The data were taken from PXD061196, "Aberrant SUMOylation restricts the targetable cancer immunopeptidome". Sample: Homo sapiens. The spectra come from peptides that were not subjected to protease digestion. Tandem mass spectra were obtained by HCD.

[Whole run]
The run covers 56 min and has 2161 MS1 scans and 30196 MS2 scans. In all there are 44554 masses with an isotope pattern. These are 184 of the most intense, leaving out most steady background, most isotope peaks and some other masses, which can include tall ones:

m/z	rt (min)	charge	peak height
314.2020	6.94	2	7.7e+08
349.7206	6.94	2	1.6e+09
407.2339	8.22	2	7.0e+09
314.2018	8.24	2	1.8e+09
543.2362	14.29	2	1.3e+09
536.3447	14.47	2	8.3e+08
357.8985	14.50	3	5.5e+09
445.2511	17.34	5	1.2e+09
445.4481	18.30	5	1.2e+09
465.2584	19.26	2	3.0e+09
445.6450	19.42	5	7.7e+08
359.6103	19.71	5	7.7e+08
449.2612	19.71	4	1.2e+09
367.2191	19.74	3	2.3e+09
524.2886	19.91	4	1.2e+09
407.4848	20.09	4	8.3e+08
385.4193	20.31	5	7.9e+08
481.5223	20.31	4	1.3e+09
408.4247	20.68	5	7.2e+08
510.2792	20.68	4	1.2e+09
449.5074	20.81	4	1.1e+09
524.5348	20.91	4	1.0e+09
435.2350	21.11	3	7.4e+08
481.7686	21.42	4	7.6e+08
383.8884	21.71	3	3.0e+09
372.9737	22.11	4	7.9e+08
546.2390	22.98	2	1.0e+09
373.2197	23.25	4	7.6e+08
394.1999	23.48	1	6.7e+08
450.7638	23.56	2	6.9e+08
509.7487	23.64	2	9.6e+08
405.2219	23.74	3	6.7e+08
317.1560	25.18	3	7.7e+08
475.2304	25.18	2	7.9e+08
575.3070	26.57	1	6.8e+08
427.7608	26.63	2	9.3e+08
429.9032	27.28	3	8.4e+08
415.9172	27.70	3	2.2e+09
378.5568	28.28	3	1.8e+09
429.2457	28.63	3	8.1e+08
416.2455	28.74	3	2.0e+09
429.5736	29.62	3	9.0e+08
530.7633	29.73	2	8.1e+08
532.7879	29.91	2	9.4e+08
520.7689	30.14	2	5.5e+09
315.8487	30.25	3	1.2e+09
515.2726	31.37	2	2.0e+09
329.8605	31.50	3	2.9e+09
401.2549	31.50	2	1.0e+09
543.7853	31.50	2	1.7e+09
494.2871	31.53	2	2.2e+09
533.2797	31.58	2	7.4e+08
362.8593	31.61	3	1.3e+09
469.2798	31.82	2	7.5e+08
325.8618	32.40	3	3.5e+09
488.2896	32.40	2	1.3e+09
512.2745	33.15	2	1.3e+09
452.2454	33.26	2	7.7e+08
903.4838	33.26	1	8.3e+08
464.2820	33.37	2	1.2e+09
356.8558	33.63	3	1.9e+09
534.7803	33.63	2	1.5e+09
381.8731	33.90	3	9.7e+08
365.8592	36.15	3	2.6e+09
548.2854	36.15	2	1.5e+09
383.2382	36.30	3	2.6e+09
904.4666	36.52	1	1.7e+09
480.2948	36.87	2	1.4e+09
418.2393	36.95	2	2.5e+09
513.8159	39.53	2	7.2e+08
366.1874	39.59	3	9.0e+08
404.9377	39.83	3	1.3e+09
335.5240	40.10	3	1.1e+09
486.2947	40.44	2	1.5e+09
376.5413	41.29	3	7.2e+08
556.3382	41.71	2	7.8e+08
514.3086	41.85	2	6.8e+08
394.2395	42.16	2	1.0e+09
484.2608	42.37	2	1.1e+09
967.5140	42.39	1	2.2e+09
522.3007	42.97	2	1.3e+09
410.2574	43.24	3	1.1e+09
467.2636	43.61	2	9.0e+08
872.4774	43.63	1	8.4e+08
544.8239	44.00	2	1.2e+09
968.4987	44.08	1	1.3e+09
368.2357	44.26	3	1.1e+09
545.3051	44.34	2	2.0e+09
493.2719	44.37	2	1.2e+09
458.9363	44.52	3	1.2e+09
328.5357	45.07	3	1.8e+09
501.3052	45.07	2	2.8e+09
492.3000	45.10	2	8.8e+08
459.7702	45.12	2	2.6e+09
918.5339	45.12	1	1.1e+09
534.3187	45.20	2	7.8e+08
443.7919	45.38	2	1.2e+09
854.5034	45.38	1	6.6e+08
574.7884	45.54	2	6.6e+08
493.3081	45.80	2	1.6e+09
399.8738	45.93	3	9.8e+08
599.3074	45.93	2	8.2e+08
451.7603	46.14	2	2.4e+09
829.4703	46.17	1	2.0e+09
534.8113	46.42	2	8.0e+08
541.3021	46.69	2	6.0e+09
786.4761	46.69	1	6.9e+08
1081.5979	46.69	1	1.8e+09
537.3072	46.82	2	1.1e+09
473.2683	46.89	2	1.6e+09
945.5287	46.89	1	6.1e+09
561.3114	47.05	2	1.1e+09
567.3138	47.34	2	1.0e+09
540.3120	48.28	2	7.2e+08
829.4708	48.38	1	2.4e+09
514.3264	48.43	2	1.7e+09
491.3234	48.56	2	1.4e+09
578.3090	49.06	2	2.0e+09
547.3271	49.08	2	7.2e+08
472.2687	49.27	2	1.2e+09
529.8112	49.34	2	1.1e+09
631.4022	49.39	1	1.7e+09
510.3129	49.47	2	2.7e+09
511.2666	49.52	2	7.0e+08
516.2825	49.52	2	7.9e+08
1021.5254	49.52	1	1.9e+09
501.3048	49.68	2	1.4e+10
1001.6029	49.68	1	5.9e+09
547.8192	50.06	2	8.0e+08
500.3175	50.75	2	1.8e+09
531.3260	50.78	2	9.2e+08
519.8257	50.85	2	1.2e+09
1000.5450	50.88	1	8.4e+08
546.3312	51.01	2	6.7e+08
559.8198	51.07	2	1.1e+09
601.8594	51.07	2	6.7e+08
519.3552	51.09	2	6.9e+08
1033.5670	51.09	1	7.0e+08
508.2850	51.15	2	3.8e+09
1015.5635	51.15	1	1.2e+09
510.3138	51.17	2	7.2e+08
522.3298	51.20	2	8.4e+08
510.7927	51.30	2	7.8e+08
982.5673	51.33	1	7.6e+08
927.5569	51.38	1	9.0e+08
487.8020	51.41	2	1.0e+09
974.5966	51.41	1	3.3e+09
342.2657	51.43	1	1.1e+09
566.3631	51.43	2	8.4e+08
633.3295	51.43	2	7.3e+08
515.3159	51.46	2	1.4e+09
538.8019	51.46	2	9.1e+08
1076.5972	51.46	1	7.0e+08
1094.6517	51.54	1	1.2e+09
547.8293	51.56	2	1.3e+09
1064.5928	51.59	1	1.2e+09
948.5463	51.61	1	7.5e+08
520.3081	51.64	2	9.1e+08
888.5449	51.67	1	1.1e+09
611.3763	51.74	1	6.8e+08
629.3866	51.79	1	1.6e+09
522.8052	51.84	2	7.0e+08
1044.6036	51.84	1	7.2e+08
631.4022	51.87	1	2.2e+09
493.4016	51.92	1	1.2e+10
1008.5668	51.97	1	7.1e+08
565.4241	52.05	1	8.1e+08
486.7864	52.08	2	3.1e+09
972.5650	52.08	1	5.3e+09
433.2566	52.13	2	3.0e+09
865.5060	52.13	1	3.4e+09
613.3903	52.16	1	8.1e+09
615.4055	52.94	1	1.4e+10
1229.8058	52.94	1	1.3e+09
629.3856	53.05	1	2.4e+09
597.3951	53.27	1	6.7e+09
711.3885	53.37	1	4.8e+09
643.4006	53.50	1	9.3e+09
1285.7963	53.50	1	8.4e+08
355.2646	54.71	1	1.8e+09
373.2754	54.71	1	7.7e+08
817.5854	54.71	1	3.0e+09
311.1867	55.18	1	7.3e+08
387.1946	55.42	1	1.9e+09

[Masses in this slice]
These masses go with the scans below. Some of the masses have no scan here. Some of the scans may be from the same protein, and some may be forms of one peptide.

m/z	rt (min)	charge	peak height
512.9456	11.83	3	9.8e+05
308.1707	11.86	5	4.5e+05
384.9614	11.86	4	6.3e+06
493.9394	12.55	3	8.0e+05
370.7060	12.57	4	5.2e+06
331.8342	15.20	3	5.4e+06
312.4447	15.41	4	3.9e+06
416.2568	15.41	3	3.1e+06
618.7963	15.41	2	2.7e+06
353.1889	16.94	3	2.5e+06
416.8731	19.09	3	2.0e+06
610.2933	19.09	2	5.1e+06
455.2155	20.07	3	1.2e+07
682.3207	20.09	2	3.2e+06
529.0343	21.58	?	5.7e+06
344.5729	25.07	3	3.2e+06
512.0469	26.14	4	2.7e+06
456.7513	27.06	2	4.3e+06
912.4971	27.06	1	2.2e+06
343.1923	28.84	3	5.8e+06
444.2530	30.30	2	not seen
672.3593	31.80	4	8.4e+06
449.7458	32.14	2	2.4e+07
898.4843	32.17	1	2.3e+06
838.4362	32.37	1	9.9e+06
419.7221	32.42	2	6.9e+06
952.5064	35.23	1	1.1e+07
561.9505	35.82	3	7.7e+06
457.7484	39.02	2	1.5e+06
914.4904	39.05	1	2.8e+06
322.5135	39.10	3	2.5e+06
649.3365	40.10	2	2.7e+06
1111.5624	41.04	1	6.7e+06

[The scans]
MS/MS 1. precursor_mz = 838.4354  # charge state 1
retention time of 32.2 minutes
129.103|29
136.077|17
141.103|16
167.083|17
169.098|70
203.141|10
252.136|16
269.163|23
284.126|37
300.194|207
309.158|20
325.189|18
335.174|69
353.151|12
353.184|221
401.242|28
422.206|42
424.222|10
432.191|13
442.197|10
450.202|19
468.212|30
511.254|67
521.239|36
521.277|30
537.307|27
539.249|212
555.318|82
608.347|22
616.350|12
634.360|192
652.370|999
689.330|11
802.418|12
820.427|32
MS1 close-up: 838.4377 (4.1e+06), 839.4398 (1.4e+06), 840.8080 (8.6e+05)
Possible identities:
1. DAPPGTPAI [almost certain]
Annotation: 141.103 internal AP-CO, 169.098 internal AP, 203.141 y2, 252.136 internal PPG, 284.126 b3, 300.194 y3, 353.184 internal PPGT, 401.242 y4, 424.222 internal PGTPA, 511.254 a6, 521.239 b6-H2O, 521.277 internal PPGTPA, 537.307 y6-H2O, 539.249 b6, 555.318 y6, 634.360 y7-H2O, 652.370 y7, 689.330 b8-H2O, 820.427 precursor-H2O

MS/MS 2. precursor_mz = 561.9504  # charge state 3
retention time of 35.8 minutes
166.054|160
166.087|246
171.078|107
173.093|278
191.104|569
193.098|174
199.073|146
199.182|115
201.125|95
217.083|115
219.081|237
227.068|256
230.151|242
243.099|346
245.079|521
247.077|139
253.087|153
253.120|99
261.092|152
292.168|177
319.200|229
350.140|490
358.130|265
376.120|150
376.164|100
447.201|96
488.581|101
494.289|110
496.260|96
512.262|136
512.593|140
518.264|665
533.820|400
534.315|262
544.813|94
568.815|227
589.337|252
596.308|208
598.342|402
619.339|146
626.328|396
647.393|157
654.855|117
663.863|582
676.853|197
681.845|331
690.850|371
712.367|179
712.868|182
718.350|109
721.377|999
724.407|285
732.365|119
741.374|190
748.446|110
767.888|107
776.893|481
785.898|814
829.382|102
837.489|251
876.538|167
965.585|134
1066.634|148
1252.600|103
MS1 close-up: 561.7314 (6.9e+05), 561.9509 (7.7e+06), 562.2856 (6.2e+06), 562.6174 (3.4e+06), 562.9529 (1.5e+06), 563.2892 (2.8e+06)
Possible identities:
1. [Acetyl]-AEDMETKIKNYKTA [almost certain]
Annotation: 173.093 y2-H2O, 191.104 y2, 217.083 internal ED-CO, 219.081 internal DM-CO, 227.068 internal ED-H2O, 230.151 internal TK, 243.099 b2, 245.079 internal ED, 247.077 internal DM, 261.092 internal ME, 292.168 internal YK, 319.200 y3, 358.130 b3, 376.120 internal EDM, 533.820 y9++, 589.337 y10-H2O++, 596.308 y5, 598.342 y10++, 654.855 y11-H2O++, 663.863 y11++, 712.367 y12-H2O++, 712.868 y12-NH3++, 721.377 y12++, 724.407 y6, 776.893 y13-H2O++, 785.898 y13++, 837.489 y7, 965.585 y8, 1066.634 y9

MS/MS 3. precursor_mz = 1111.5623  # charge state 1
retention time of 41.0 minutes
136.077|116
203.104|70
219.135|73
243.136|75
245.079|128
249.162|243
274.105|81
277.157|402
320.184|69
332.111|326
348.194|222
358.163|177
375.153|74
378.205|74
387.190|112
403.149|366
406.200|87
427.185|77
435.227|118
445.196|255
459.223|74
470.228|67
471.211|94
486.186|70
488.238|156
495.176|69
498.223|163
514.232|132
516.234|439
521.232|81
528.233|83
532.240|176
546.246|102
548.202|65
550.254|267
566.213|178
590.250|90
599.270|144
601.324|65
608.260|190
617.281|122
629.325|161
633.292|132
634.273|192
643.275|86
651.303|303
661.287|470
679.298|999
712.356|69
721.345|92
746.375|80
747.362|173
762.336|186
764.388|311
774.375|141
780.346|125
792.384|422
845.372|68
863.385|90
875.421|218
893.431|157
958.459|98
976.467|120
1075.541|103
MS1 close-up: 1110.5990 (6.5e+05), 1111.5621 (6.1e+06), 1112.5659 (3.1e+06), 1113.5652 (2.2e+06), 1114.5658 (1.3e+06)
Possible identities:
1. YLASDEITTV [almost certain]
Annotation: 136.077 imm Y, 219.135 y2, 249.162 a2, 274.105 internal ASD, 277.157 b2, 320.184 y3, 332.111 internal SDE, 348.194 b3, 358.163 internal DEI, 387.190 internal LASD, 403.149 internal ASDE, 435.227 b4, 445.196 internal SDEI, 532.240 b5-H2O, 550.254 b5, 651.303 a6, 661.287 b6-H2O, 679.298 b6, 764.388 a7, 774.375 b7-H2O, 792.384 b7, 875.421 b8-H2O, 893.431 b8, 976.467 b9-H2O

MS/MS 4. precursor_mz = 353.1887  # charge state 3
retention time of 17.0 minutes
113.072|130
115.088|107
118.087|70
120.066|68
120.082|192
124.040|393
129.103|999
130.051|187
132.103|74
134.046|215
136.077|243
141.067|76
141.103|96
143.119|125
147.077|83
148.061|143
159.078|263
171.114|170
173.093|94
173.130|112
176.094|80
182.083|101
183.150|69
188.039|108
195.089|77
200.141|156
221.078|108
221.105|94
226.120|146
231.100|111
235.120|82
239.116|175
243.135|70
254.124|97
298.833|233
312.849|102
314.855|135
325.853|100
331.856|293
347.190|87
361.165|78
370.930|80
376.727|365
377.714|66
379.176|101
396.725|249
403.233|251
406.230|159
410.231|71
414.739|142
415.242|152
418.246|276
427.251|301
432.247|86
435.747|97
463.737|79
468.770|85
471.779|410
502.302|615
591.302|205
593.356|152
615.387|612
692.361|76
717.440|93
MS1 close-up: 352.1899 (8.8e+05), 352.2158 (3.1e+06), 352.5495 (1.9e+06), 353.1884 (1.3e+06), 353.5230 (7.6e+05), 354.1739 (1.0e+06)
Possible identities:
1. GM[Oxidation]THIVREV [almost certain]
Annotation: 118.087 y1, 141.067 b2-CH4SO, 331.856 precursor-CH4SO+++, 376.727 y6++, 379.176 b4-CH4SO, 403.233 y3, 418.246 y7-H2O++, 427.251 y7++, 502.302 y4, 615.387 y5

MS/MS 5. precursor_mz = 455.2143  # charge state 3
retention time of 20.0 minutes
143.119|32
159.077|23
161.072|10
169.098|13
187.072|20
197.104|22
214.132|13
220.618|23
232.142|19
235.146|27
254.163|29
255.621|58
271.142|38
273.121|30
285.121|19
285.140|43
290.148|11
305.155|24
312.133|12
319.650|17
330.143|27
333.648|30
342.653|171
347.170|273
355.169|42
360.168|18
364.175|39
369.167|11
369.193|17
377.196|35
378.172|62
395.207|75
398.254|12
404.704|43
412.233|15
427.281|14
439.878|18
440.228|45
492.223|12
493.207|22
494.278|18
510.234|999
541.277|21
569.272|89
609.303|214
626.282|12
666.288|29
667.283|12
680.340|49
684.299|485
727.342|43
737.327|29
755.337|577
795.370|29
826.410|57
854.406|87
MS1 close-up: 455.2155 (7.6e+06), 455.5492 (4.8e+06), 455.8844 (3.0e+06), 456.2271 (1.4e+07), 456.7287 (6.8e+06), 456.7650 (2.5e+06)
Possible identities:
1. PRDAEDAVYGRD [almost certain]
Annotation: 159.077 internal DA-CO, 187.072 internal DA, 214.132 internal GR, 220.618 b4++, 254.163 b2, 255.621 y4++, 273.121 y2-NH3, 285.140 b5++, 290.148 y2, 305.155 y5++, 330.143 y3-NH3, 333.648 b6-H2O++, 342.653 b6++, 347.170 y3, 369.167 b7-H2O++, 369.193 b3, 377.196 internal YGR, 378.172 b7++, 412.233 a4, 440.228 b4, 492.223 y4-H2O, 493.207 y4-NH3, 510.234 y4, 541.277 a5, 569.272 b5, 609.303 y5, 666.288 b6-H2O, 680.340 y6, 684.299 b6, 727.342 a7, 737.327 b7-H2O, 755.337 b7, 795.370 y7, 826.410 a8, 854.406 b8

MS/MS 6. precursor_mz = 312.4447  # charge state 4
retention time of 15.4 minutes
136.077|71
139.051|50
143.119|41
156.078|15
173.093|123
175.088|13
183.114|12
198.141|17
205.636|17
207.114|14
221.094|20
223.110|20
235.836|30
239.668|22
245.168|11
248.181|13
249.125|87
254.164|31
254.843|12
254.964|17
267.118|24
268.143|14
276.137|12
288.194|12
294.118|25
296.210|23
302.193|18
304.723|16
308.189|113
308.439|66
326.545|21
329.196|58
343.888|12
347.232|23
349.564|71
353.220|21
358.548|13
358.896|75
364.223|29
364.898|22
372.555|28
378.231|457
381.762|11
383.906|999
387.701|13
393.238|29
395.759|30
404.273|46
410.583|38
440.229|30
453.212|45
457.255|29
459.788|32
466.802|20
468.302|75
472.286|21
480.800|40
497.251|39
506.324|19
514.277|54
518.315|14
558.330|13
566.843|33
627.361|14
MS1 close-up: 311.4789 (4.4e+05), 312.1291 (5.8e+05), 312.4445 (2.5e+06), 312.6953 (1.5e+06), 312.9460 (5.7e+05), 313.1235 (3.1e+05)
Possible identities:
1. PPRRLLGQRPG [highly likely]
Annotation: 173.093 y2, 245.168 b6+++, 254.164 b4++, 302.193 b5-NH3++, 308.189 precursor-NH3++++, 308.439 precursor-NH3++++ M+1, 329.196 y3, 358.896 b9+++, 383.906 y10+++, 395.759 b7++, 440.229 y4-NH3, 457.255 y4, 459.788 b8++, 497.251 y5-NH3, 514.277 y5, 518.315 y9-NH3++, 566.843 y10-NH3++, 627.361 y6

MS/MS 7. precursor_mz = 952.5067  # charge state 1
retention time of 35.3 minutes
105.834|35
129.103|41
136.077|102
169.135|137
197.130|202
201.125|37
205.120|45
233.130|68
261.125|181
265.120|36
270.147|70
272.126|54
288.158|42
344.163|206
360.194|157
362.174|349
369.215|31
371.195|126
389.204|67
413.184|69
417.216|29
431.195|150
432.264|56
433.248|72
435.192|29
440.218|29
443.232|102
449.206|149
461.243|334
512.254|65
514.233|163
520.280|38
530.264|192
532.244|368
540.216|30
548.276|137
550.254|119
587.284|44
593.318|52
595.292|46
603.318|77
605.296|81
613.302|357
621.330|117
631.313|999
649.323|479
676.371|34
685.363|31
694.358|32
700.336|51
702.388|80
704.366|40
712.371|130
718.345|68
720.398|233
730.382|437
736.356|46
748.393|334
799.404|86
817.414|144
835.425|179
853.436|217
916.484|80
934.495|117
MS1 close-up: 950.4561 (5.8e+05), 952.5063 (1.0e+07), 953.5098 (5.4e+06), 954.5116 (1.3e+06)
Possible identities:
1. VPYTSTVSV [highly likely]
Annotation: 136.077 imm Y, 169.135 a2, 197.130 b2, 201.125 internal TV, 205.120 y2, 233.130 internal PY-CO, 261.125 internal PY, 265.120 internal YT, 270.147 internal STV-H2O, 288.158 internal STV, 344.163 internal PYT-H2O, 360.194 b3, 362.174 internal PYT, 389.204 internal TSTV, 433.248 a4, 443.232 b4-H2O, 449.206 internal PYTS, 461.243 b4, 520.280 a5, 530.264 b5-H2O, 548.276 b5, 550.254 internal PYTST, 593.318 y6, 621.330 a6, 631.313 b6-H2O, 649.323 b6, 720.398 a7, 730.382 b7-H2O, 748.393 b7, 817.414 b8-H2O, 835.425 b8, 853.436 y8, 934.495 precursor-H2O

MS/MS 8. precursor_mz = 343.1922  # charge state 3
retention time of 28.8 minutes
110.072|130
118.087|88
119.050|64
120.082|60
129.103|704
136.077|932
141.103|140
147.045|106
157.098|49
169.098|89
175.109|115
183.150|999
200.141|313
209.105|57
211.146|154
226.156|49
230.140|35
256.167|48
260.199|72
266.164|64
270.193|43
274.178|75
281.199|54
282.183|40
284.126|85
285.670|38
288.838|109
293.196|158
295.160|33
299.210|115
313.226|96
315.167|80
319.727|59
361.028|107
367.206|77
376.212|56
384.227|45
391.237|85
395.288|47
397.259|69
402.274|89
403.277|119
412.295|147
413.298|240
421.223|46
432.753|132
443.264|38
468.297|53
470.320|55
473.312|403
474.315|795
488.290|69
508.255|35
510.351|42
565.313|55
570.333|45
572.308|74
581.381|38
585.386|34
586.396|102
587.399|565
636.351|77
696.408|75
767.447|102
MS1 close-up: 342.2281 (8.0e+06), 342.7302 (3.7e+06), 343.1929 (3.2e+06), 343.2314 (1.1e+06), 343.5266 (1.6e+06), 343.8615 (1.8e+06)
Possible identities:
1. YPADLAHKI [almost certain]
Annotation: 110.072 imm H, 136.077 imm Y, 260.199 y2, 288.838 y8+++, 384.227 y7++, 397.259 y3, 432.753 y8++, 468.297 y4, 581.381 y5, 696.408 y6, 767.447 y7

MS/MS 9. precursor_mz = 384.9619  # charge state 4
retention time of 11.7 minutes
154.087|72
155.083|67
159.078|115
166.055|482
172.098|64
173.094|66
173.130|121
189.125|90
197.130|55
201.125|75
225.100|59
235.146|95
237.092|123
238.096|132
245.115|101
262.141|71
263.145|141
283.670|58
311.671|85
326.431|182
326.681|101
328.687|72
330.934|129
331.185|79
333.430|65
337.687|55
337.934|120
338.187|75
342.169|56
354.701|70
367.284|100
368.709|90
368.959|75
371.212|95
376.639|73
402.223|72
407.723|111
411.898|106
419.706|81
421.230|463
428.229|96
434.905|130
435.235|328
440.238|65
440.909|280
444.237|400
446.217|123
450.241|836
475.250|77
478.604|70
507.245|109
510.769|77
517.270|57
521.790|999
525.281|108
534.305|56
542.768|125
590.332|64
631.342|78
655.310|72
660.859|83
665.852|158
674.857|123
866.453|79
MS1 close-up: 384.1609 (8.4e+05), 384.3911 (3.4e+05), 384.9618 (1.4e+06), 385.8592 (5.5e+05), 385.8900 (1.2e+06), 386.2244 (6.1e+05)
Possible identities:
1. SHRKFSAPRHGSLG [almost certain]
Annotation: 189.125 y2, 225.100 b2, 328.687 b5++, 402.223 b10+++, 407.723 b7++, 421.230 b11+++, 450.241 b12+++, 534.305 b9++, 631.342 b11++, 665.852 b12-H2O++, 674.857 b12++

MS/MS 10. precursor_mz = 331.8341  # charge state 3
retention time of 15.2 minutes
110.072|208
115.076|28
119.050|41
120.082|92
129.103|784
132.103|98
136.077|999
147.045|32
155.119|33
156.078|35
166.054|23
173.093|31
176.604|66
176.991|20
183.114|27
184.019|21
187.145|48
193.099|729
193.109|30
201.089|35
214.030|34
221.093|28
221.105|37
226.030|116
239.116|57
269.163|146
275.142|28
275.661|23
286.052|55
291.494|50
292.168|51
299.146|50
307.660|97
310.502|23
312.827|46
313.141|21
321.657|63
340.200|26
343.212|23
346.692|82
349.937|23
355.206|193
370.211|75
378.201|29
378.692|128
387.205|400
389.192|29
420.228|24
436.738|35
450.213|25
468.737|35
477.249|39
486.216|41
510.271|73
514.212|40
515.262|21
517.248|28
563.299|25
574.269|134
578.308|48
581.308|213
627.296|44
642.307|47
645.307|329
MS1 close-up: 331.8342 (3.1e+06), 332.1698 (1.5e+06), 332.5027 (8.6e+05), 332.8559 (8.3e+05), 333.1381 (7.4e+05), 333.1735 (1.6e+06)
Possible identities:
1. GYKAGM[Oxidation]THI [almost certain]
Annotation: 110.072 imm H, 132.103 y1, 136.077 imm Y, 176.604 y3-H2O++, 193.099 a2, 221.093 b2, 221.105 internal TH-H2O, 239.116 internal TH, 269.163 y2, 292.168 internal YK, 310.502 precursor-CH4SO+++, 312.827 y8+++, 355.206 y7-CH4SO++, 370.211 y3, 378.201 y7-H2O++, 378.692 y7-NH3++, 387.205 y7++, 420.228 b4, 436.738 y8-CH4SO++, 468.737 y8++, 477.249 b5, 510.271 y5-CH4SO, 517.248 y4, 574.269 y5, 581.308 y6-CH4SO, 627.296 y6-H2O, 645.307 y6

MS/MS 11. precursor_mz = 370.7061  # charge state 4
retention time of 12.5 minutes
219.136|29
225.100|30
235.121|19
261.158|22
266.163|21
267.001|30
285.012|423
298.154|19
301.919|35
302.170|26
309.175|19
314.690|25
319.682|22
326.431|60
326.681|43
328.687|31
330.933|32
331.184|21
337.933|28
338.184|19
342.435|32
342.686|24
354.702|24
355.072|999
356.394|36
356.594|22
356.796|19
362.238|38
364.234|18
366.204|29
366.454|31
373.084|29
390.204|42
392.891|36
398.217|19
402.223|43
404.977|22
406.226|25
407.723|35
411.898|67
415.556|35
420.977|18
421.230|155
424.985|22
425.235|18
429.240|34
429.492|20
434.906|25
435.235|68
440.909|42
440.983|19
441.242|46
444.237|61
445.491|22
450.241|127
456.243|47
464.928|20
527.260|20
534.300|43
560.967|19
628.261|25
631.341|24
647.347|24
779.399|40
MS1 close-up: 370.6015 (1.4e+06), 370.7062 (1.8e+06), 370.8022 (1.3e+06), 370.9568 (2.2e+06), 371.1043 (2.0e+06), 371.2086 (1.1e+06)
Compared with scan 9, the neutral mass is about 57.02 Da lighter. Recurring here: scan 9's b2, b5++, b7++, b9++, b10+++, b11++, b11+++ and b12+++.
Possible identities:
1. SHRKFSAPRHGSL [almost certain]
Annotation: 219.136 y2, 225.100 b2, 319.682 b5-H2O++, 328.687 b5++, 366.204 precursor-H2O++++, 366.454 precursor-NH3++++, 402.223 b10+++, 407.723 b7++, 421.230 b11+++, 450.241 b12+++, 464.928 y12+++, 534.300 b9++, 631.341 b11++

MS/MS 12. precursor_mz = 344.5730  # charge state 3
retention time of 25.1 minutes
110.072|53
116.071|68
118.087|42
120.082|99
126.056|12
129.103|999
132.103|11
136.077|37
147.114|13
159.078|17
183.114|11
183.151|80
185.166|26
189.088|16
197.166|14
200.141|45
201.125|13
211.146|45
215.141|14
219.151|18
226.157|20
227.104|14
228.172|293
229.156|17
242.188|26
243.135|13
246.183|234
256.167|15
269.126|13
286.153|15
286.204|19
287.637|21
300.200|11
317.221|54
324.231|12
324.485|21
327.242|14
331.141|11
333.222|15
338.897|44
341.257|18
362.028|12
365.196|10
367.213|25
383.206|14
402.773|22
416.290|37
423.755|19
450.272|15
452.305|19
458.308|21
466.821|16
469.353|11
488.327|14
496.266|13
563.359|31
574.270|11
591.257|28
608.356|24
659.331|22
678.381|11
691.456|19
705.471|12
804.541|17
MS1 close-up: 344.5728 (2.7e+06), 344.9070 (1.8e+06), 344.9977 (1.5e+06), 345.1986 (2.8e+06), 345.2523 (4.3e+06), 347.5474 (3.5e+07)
Possible identities:
1. KVLKFVAKV [almost certain]
Annotation: 118.087 y1, 120.082 imm F, 211.146 b2-NH3, 228.172 b2, 229.156 y2-NH3, 246.183 y2, 300.200 b5-NH3++, 317.221 y3, 324.231 b3-NH3, 338.897 precursor-NH3+++, 341.257 b3, 402.773 y7++, 416.290 y4, 452.305 y8++, 469.353 b4, 488.327 internal VLKF, 563.359 y5, 691.456 y6, 804.541 y7

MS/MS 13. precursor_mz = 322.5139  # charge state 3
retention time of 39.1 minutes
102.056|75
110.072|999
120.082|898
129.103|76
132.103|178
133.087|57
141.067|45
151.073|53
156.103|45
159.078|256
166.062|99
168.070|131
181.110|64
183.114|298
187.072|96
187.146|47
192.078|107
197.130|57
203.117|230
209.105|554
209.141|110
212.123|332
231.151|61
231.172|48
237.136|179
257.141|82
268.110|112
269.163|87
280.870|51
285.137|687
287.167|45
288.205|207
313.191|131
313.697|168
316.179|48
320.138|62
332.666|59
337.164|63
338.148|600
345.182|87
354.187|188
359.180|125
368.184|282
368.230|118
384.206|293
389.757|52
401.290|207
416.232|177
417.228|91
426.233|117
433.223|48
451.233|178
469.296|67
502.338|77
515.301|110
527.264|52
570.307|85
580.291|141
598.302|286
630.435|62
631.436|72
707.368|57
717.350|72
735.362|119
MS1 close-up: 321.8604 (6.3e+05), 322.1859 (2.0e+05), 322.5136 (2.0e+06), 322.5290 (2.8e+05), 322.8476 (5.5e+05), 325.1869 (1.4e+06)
Possible identities:
1. AHELFHVI [highly likely]
Annotation: 102.056 imm E, 110.072 imm H, 120.082 imm F, 132.103 y1, 181.110 a2, 209.105 b2, 209.141 internal HV-CO, 231.172 y2, 237.136 internal HV, 257.141 internal FH-CO, 285.137 internal FH, 320.138 b3-H2O, 338.148 b3, 359.180 b6-H2O++, 368.184 b6++, 368.230 y3, 384.206 internal FHV, 433.223 b4-H2O, 451.233 b4, 515.301 y4, 527.264 internal HELF, 570.307 a5, 580.291 b5-H2O, 598.302 b5, 707.368 a6, 717.350 b6-H2O, 735.362 b6

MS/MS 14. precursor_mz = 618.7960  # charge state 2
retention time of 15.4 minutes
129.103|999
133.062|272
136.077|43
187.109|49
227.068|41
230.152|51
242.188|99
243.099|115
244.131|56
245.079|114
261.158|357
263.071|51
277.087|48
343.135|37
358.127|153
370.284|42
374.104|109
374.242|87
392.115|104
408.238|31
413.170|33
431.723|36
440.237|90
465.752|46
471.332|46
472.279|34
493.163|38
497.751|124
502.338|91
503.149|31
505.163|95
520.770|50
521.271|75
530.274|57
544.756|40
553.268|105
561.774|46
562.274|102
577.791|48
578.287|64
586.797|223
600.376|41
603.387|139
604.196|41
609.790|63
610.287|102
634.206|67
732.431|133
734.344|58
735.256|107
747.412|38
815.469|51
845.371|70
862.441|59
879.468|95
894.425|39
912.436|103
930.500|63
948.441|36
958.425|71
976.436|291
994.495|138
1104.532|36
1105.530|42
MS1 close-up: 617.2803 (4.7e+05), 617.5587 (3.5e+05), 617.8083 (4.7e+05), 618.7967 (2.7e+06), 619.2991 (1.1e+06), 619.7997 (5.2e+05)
Compared with scan 2, this peptide measures about 447.25 Da lighter. Shared peaks include scan 2's b2 and b3. Shifted by that mass, divided by the ion's charge: that scan's y11++ to 440.237 (y7++ here), y12++ to 497.751 (y8++ here), y13++ to 562.274 (y9++ here).
Possible identities:
1. [Acetyl]-AEDM[Oxidation]ETKIKN [almost certain]
Annotation: 133.062 y1, 227.068 internal ED-H2O, 230.152 internal TK, 242.188 internal KI, 243.099 b2, 244.131 y2-NH3, 245.079 internal ED, 261.158 y2, 263.071 internal DM[Oxidation], 277.087 internal M[Oxidation]E, 358.127 b3, 370.284 internal KIK, 374.104 internal EDM[Oxidation]-H2O, 374.242 y3, 392.115 internal EDM[Oxidation], 408.238 y7-CH4SO++, 431.723 y7-NH3++, 440.237 y7++, 465.752 y8-CH4SO++, 471.332 internal TKIK, 472.279 internal ETKI, 493.163 internal DM[Oxidation]ET, 497.751 y8++, 502.338 y4, 505.163 b4, 530.274 y9-CH4SO++, 553.268 y9-H2O++, 562.274 y9++, 586.797 precursor-CH4SO++, 603.387 y5, 609.790 precursor-H2O++, 610.287 precursor-NH3++, 634.206 b5, 732.431 y6, 735.256 b6, 815.469 y7-CH4SO, 862.441 y7-NH3, 879.468 y7, 912.436 b8-CH4SO, 930.500 y8-CH4SO, 948.441 a8, 958.425 b8-H2O, 976.436 b8, 994.495 y8, 1104.532 b9, 1105.530 y9-H2O

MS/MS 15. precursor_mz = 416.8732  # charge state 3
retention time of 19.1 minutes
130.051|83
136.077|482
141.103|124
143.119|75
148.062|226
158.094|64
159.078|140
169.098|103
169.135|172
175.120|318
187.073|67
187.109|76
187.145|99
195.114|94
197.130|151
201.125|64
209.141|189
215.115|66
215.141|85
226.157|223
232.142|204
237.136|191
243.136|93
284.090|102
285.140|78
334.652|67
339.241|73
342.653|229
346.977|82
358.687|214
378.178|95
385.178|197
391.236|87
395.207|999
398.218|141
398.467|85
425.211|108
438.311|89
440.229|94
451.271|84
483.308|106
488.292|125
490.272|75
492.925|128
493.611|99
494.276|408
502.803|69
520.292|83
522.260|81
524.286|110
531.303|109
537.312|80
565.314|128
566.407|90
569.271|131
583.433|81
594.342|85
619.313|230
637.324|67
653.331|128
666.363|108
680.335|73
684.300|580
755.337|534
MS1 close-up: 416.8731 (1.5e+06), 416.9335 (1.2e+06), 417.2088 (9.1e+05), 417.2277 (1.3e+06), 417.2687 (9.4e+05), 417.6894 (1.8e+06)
Compared with scan 5, this peptide measures about 115.02 Da lighter. The peaks in common include scan 5's b4, b5, b5++, b6, b6++ and b7. Moved by the same mass: that scan's y2 to 175.120 (y1 here), y3 to 232.142 (y2 here), y4 to 395.207 (y3 here), y5 to 494.276 (y4 here), y6 to 565.314 (y5 here).
Possible identities:
1. PRDAEDAVYGR [almost certain]
Annotation: 136.077 imm Y, 158.094 y1-NH3, 159.078 internal DA-CO, 175.120 y1, 187.073 internal DA, 215.115 y2-NH3, 232.142 y2, 237.136 b2-NH3, 285.140 b5++, 342.653 b6++, 378.178 y3-NH3, 395.207 y3, 440.229 b4, 494.276 y4, 565.314 y5, 569.271 b5, 680.335 y6, 684.300 b6, 755.337 b7

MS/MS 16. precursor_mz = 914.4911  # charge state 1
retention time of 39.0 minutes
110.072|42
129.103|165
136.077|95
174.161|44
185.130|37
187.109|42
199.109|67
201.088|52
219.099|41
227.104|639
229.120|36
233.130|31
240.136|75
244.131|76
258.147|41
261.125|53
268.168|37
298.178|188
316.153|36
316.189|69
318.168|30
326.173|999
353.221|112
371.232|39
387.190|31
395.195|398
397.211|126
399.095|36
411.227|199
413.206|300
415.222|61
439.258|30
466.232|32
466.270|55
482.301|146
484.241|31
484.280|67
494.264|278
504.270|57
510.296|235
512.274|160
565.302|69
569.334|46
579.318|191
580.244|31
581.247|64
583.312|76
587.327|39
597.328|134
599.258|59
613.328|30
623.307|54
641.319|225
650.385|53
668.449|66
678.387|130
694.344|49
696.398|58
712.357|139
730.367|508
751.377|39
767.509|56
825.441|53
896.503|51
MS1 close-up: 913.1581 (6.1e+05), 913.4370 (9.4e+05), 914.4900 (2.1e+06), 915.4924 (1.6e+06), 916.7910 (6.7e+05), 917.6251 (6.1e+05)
Possible identities:
1. ALPEVSVEA [almost certain]
Annotation: 185.130 b2, 201.088 y2-H2O, 219.099 y2, 316.153 internal EVS, 318.168 y3, 326.173 internal PEV, 387.190 y4-H2O, 411.227 b4, 413.206 internal PEVS, 415.222 internal EVSV, 439.258 internal LPEV, 482.301 a5, 504.270 y5, 510.296 b5, 512.274 internal PEVSV, 569.334 a6, 579.318 b6-H2O, 597.328 b6, 641.319 internal PEVSVE, 678.387 b7-H2O, 696.398 b7, 712.357 y7-H2O, 730.367 y7, 825.441 b8

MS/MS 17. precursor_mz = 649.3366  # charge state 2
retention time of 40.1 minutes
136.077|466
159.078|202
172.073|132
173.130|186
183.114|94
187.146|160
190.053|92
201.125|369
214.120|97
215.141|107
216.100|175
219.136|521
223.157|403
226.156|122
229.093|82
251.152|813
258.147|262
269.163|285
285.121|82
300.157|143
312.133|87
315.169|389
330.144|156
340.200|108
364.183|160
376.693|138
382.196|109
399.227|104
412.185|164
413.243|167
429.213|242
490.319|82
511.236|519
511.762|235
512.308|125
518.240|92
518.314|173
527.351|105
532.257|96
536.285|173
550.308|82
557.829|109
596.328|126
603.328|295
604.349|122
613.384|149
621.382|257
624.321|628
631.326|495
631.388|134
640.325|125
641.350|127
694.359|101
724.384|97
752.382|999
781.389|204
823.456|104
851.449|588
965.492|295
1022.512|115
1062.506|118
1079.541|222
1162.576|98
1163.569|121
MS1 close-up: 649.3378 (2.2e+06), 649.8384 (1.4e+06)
Possible identities:
1. HLMEIQVNGGTV [almost certain]
Annotation: 159.078 internal GT, 172.073 internal NG, 201.125 y2-H2O, 214.120 internal VN, 216.100 internal GGT, 219.136 y2, 223.157 a2, 229.093 internal NGG, 251.152 b2, 258.147 y3-H2O, 315.169 y4-H2O, 330.144 internal NGGT, 364.183 b3-H2O, 376.693 b6++, 382.196 b3, 429.213 y5-H2O, 511.236 b4, 511.762 b9++, 596.328 a5, 624.321 b5, 640.325 precursor-H2O++, 724.384 a6, 752.382 b6, 823.456 a7, 851.449 b7, 965.492 b8, 1022.512 b9, 1062.506 b10-NH3, 1079.541 b10, 1162.576 b11-H2O, 1163.569 b11-NH3

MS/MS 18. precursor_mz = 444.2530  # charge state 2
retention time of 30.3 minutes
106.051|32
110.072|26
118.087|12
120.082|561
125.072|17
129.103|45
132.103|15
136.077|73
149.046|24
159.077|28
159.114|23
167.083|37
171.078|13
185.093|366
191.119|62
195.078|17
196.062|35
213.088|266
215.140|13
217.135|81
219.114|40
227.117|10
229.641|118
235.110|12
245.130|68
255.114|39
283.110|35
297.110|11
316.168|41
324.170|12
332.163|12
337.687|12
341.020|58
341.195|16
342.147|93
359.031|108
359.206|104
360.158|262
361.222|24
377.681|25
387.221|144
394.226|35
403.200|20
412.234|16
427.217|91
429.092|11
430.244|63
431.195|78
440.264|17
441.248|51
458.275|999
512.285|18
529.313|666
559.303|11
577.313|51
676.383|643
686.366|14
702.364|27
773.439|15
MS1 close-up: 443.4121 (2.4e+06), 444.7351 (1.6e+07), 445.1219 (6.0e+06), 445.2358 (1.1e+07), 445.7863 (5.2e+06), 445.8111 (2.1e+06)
Possible identities: no confident match

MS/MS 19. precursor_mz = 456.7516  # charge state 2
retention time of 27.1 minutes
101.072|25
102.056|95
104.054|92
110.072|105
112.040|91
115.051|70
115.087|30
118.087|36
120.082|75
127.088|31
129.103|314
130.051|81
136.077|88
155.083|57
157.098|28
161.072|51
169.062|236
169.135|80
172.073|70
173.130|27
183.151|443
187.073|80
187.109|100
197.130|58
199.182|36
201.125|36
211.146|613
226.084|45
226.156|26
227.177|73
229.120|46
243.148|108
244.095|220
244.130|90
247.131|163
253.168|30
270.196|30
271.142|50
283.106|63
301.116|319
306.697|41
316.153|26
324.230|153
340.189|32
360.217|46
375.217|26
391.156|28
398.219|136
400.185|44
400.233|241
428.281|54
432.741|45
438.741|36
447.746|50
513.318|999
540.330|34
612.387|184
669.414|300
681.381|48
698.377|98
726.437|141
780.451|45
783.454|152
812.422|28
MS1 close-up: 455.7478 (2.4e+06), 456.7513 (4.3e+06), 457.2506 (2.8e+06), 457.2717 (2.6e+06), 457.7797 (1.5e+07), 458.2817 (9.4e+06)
Possible identities:
1. [Acetyl]-SGGGVIRGPA [almost certain]
Annotation: 102.056 a1, 115.051 internal GG, 127.088 internal GP-CO, 129.103 internal GV-CO, 130.051 b1, 155.083 internal GP, 157.098 internal GV, 169.062 b2-H2O, 172.073 internal GGG, 187.073 b2, 187.109 y2, 226.084 b3-H2O, 244.095 b3, 244.130 y3, 270.196 internal IR, 271.142 internal GGGV, 283.106 b4-H2O, 301.116 b4, 306.697 y6++, 400.185 b5, 400.233 y4, 447.746 precursor-H2O++, 513.318 y5, 612.387 y6, 669.414 y7, 726.437 y8, 783.454 y9

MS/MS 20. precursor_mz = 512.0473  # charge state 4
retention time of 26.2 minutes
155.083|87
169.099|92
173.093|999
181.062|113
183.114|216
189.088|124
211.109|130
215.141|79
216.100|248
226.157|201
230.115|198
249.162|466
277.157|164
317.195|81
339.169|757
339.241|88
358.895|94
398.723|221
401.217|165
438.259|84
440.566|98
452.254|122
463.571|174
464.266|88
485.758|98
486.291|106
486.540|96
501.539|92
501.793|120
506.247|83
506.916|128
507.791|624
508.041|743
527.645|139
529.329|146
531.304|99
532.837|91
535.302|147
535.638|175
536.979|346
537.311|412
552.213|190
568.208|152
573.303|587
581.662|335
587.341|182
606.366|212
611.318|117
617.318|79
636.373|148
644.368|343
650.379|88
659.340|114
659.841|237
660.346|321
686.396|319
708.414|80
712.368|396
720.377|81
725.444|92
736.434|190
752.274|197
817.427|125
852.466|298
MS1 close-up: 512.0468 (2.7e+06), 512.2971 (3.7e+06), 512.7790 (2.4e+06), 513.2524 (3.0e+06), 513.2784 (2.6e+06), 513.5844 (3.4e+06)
Possible identities:
1. PPRRLLGQRPGPYDRPIG [highly likely]
Annotation: 358.895 b9+++, 507.791 precursor-NH3++++, 508.041 precursor-NH3++++ M+1, 529.329 b9-NH3++, 535.302 b14+++, 535.638 b14+++ M+1, 587.341 b15+++, 606.366 b11-NH3++, 720.377 y6, 736.434 b13-NH3++, 817.427 y7

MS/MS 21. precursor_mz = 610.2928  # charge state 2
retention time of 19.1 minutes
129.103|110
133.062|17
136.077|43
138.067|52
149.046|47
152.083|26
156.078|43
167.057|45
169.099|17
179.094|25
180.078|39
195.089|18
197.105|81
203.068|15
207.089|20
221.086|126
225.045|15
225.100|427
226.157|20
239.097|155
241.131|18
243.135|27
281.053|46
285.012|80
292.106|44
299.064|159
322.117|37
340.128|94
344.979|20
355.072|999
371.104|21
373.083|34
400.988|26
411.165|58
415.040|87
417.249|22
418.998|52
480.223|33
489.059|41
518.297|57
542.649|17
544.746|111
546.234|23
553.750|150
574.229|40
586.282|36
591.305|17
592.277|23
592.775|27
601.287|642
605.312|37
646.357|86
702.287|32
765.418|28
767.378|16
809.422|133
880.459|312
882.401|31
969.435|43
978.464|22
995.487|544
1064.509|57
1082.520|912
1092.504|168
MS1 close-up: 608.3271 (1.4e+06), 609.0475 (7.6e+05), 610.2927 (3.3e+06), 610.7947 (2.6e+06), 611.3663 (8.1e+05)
Possible identities:
1. HSDAYQTREI [almost certain]
Annotation: 136.077 imm Y, 197.105 a2, 203.068 internal SD, 207.089 b2-H2O, 225.100 b2, 243.135 y2-H2O, 322.117 b3-H2O, 340.128 b3, 411.165 b4, 417.249 y3, 480.223 b8++, 518.297 y4, 544.746 b9++, 546.234 a5, 574.229 b5, 601.287 precursor-H2O++, 646.357 y5, 702.287 b6, 809.422 y6, 880.459 y7, 978.464 y8-NH3, 995.487 y8, 1064.509 y9-H2O, 1082.520 y9

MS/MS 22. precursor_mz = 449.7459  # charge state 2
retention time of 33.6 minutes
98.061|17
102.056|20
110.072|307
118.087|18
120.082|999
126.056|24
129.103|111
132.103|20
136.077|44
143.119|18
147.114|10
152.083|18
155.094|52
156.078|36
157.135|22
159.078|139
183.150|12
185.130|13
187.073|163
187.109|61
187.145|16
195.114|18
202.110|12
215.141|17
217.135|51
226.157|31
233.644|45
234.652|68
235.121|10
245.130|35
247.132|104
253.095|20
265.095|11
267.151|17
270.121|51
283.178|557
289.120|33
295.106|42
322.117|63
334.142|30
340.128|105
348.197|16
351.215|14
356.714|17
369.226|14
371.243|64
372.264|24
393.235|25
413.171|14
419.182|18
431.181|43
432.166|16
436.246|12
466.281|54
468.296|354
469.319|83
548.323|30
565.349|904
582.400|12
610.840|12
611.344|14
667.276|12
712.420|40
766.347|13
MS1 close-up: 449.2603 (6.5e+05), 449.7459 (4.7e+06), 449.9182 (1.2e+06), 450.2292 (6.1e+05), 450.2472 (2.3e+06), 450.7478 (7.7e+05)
Possible identities:
1. DAFPPPRV [highly likely]
Annotation: 118.087 y1, 120.082 imm F, 159.078 a2, 187.073 b2, 195.114 internal PP, 217.135 internal FP-CO, 234.652 y4++, 245.130 internal FP, 283.178 y5++, 334.142 b3, 348.197 y6-NH3++, 351.215 internal PPR, 356.714 y6++, 371.243 y3, 468.296 y4, 548.323 y5-NH3, 565.349 y5, 712.420 y6

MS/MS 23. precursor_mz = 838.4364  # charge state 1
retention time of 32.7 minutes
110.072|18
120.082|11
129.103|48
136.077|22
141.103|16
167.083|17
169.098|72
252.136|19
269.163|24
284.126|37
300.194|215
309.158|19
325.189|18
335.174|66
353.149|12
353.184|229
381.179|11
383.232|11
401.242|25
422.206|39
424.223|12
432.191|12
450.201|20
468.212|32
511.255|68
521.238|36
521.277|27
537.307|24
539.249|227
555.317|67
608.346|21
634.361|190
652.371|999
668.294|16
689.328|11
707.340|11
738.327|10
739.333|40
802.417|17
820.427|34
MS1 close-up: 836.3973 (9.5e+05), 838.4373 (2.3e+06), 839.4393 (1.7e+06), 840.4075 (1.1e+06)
Same precursor as scan 1. Recurring here: that scan's b3, b6, y3, y4, y6 and y7.
Possible identities:
1. DAPPGTPAI [almost certain]
Annotation: 141.103 internal AP-CO, 169.098 internal AP, 252.136 internal PPG, 284.126 b3, 300.194 y3, 353.184 a4, 381.179 b4, 383.232 y4-H2O, 401.242 y4, 424.223 internal PGTPA, 511.255 a6, 521.238 b6-H2O, 521.277 internal PPGTPA, 537.307 y6-H2O, 539.249 b6, 555.317 y6, 634.361 y7-H2O, 652.371 y7, 689.328 b8-H2O, 707.340 b8, 820.427 precursor-H2O

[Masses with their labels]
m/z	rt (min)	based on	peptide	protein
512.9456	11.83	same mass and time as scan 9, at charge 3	SHRKFSAPRHGSLG	RPL3
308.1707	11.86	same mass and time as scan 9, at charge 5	SHRKFSAPRHGSLG	RPL3
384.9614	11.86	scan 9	SHRKFSAPRHGSLG	RPL3
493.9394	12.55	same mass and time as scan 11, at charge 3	SHRKFSAPRHGSL	RPL3
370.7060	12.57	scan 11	SHRKFSAPRHGSL	RPL3
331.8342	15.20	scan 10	GYKAGM[Oxidation]THI	RPL3
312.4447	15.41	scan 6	PPRRLLGQRPG	HNRNPH3
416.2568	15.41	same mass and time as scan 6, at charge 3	PPRRLLGQRPG	HNRNPH3
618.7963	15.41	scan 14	[Acetyl]-AEDM[Oxidation]ETKIKN	COX6B1
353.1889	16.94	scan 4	GM[Oxidation]THIVREV	RPL3
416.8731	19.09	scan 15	PRDAEDAVYGR	SRSF1
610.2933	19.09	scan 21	HSDAYQTREI	AKAP9
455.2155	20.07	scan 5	PRDAEDAVYGRD	SRSF1
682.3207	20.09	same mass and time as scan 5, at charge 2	PRDAEDAVYGRD	SRSF1
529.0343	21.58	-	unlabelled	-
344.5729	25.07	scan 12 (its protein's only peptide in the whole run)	KVLKFVAKV	NSMCE3 (rests on one peptide)
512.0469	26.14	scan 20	PPRRLLGQRPGPYDRPIG	HNRNPH3
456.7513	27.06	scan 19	[Acetyl]-SGGGVIRGPA	SRSF1
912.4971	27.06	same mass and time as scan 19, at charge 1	[Acetyl]-SGGGVIRGPA	SRSF1
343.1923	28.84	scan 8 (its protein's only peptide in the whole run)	YPADLAHKI	APC (rests on one peptide)
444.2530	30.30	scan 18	unlabelled	-
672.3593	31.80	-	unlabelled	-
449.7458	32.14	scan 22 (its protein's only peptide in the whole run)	DAFPPPRV	KHK (rests on one peptide)
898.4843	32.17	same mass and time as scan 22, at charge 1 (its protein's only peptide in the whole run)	DAFPPPRV	KHK (rests on one peptide)
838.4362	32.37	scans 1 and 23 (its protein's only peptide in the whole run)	DAPPGTPAI	IL27RA (rests on one peptide)
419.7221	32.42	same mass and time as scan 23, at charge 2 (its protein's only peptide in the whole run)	DAPPGTPAI	IL27RA (rests on one peptide)
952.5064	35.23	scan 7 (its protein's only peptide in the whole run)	VPYTSTVSV	NUP62CL (rests on one peptide)
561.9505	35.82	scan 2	[Acetyl]-AEDMETKIKNYKTA	COX6B1
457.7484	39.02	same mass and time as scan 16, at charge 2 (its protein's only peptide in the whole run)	ALPEVSVEA	MAP7D3 (rests on one peptide)
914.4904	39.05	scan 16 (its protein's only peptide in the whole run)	ALPEVSVEA	MAP7D3 (rests on one peptide)
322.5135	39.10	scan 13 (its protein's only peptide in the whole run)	AHELFHVI	USP30 (rests on one peptide)
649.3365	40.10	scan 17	HLMEIQVNGGTV	RPL3
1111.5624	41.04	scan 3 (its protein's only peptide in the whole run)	YLASDEITTV	OPA1 (rests on one peptide)

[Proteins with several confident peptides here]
- Scans 2 and 14: 2 peptides of Cytochrome c oxidase subunit 6B1 (COX6B1, P14854). These scans cover residues 2-15 of its 86 residues.
- Scans 4, 9, 10, 11 and 17: 5 peptides of Large ribosomal subunit protein uL3 (RPL3, P39023). These scans cover residues 2-15, 48-60 and 179-190 of its 403 residues.
- Scans 5, 15 and 19: 3 peptides of Serine/arginine-rich splicing factor 1 (SRSF1, Q07955). These scans cover residues 2-11 and 64-75 of its 248 residues.
- Scans 6 and 20: 2 peptides of Heterogeneous nuclear ribonucleoprotein H3 (HNRNPH3, P31942). These scans cover residues 102-119 of its 346 residues.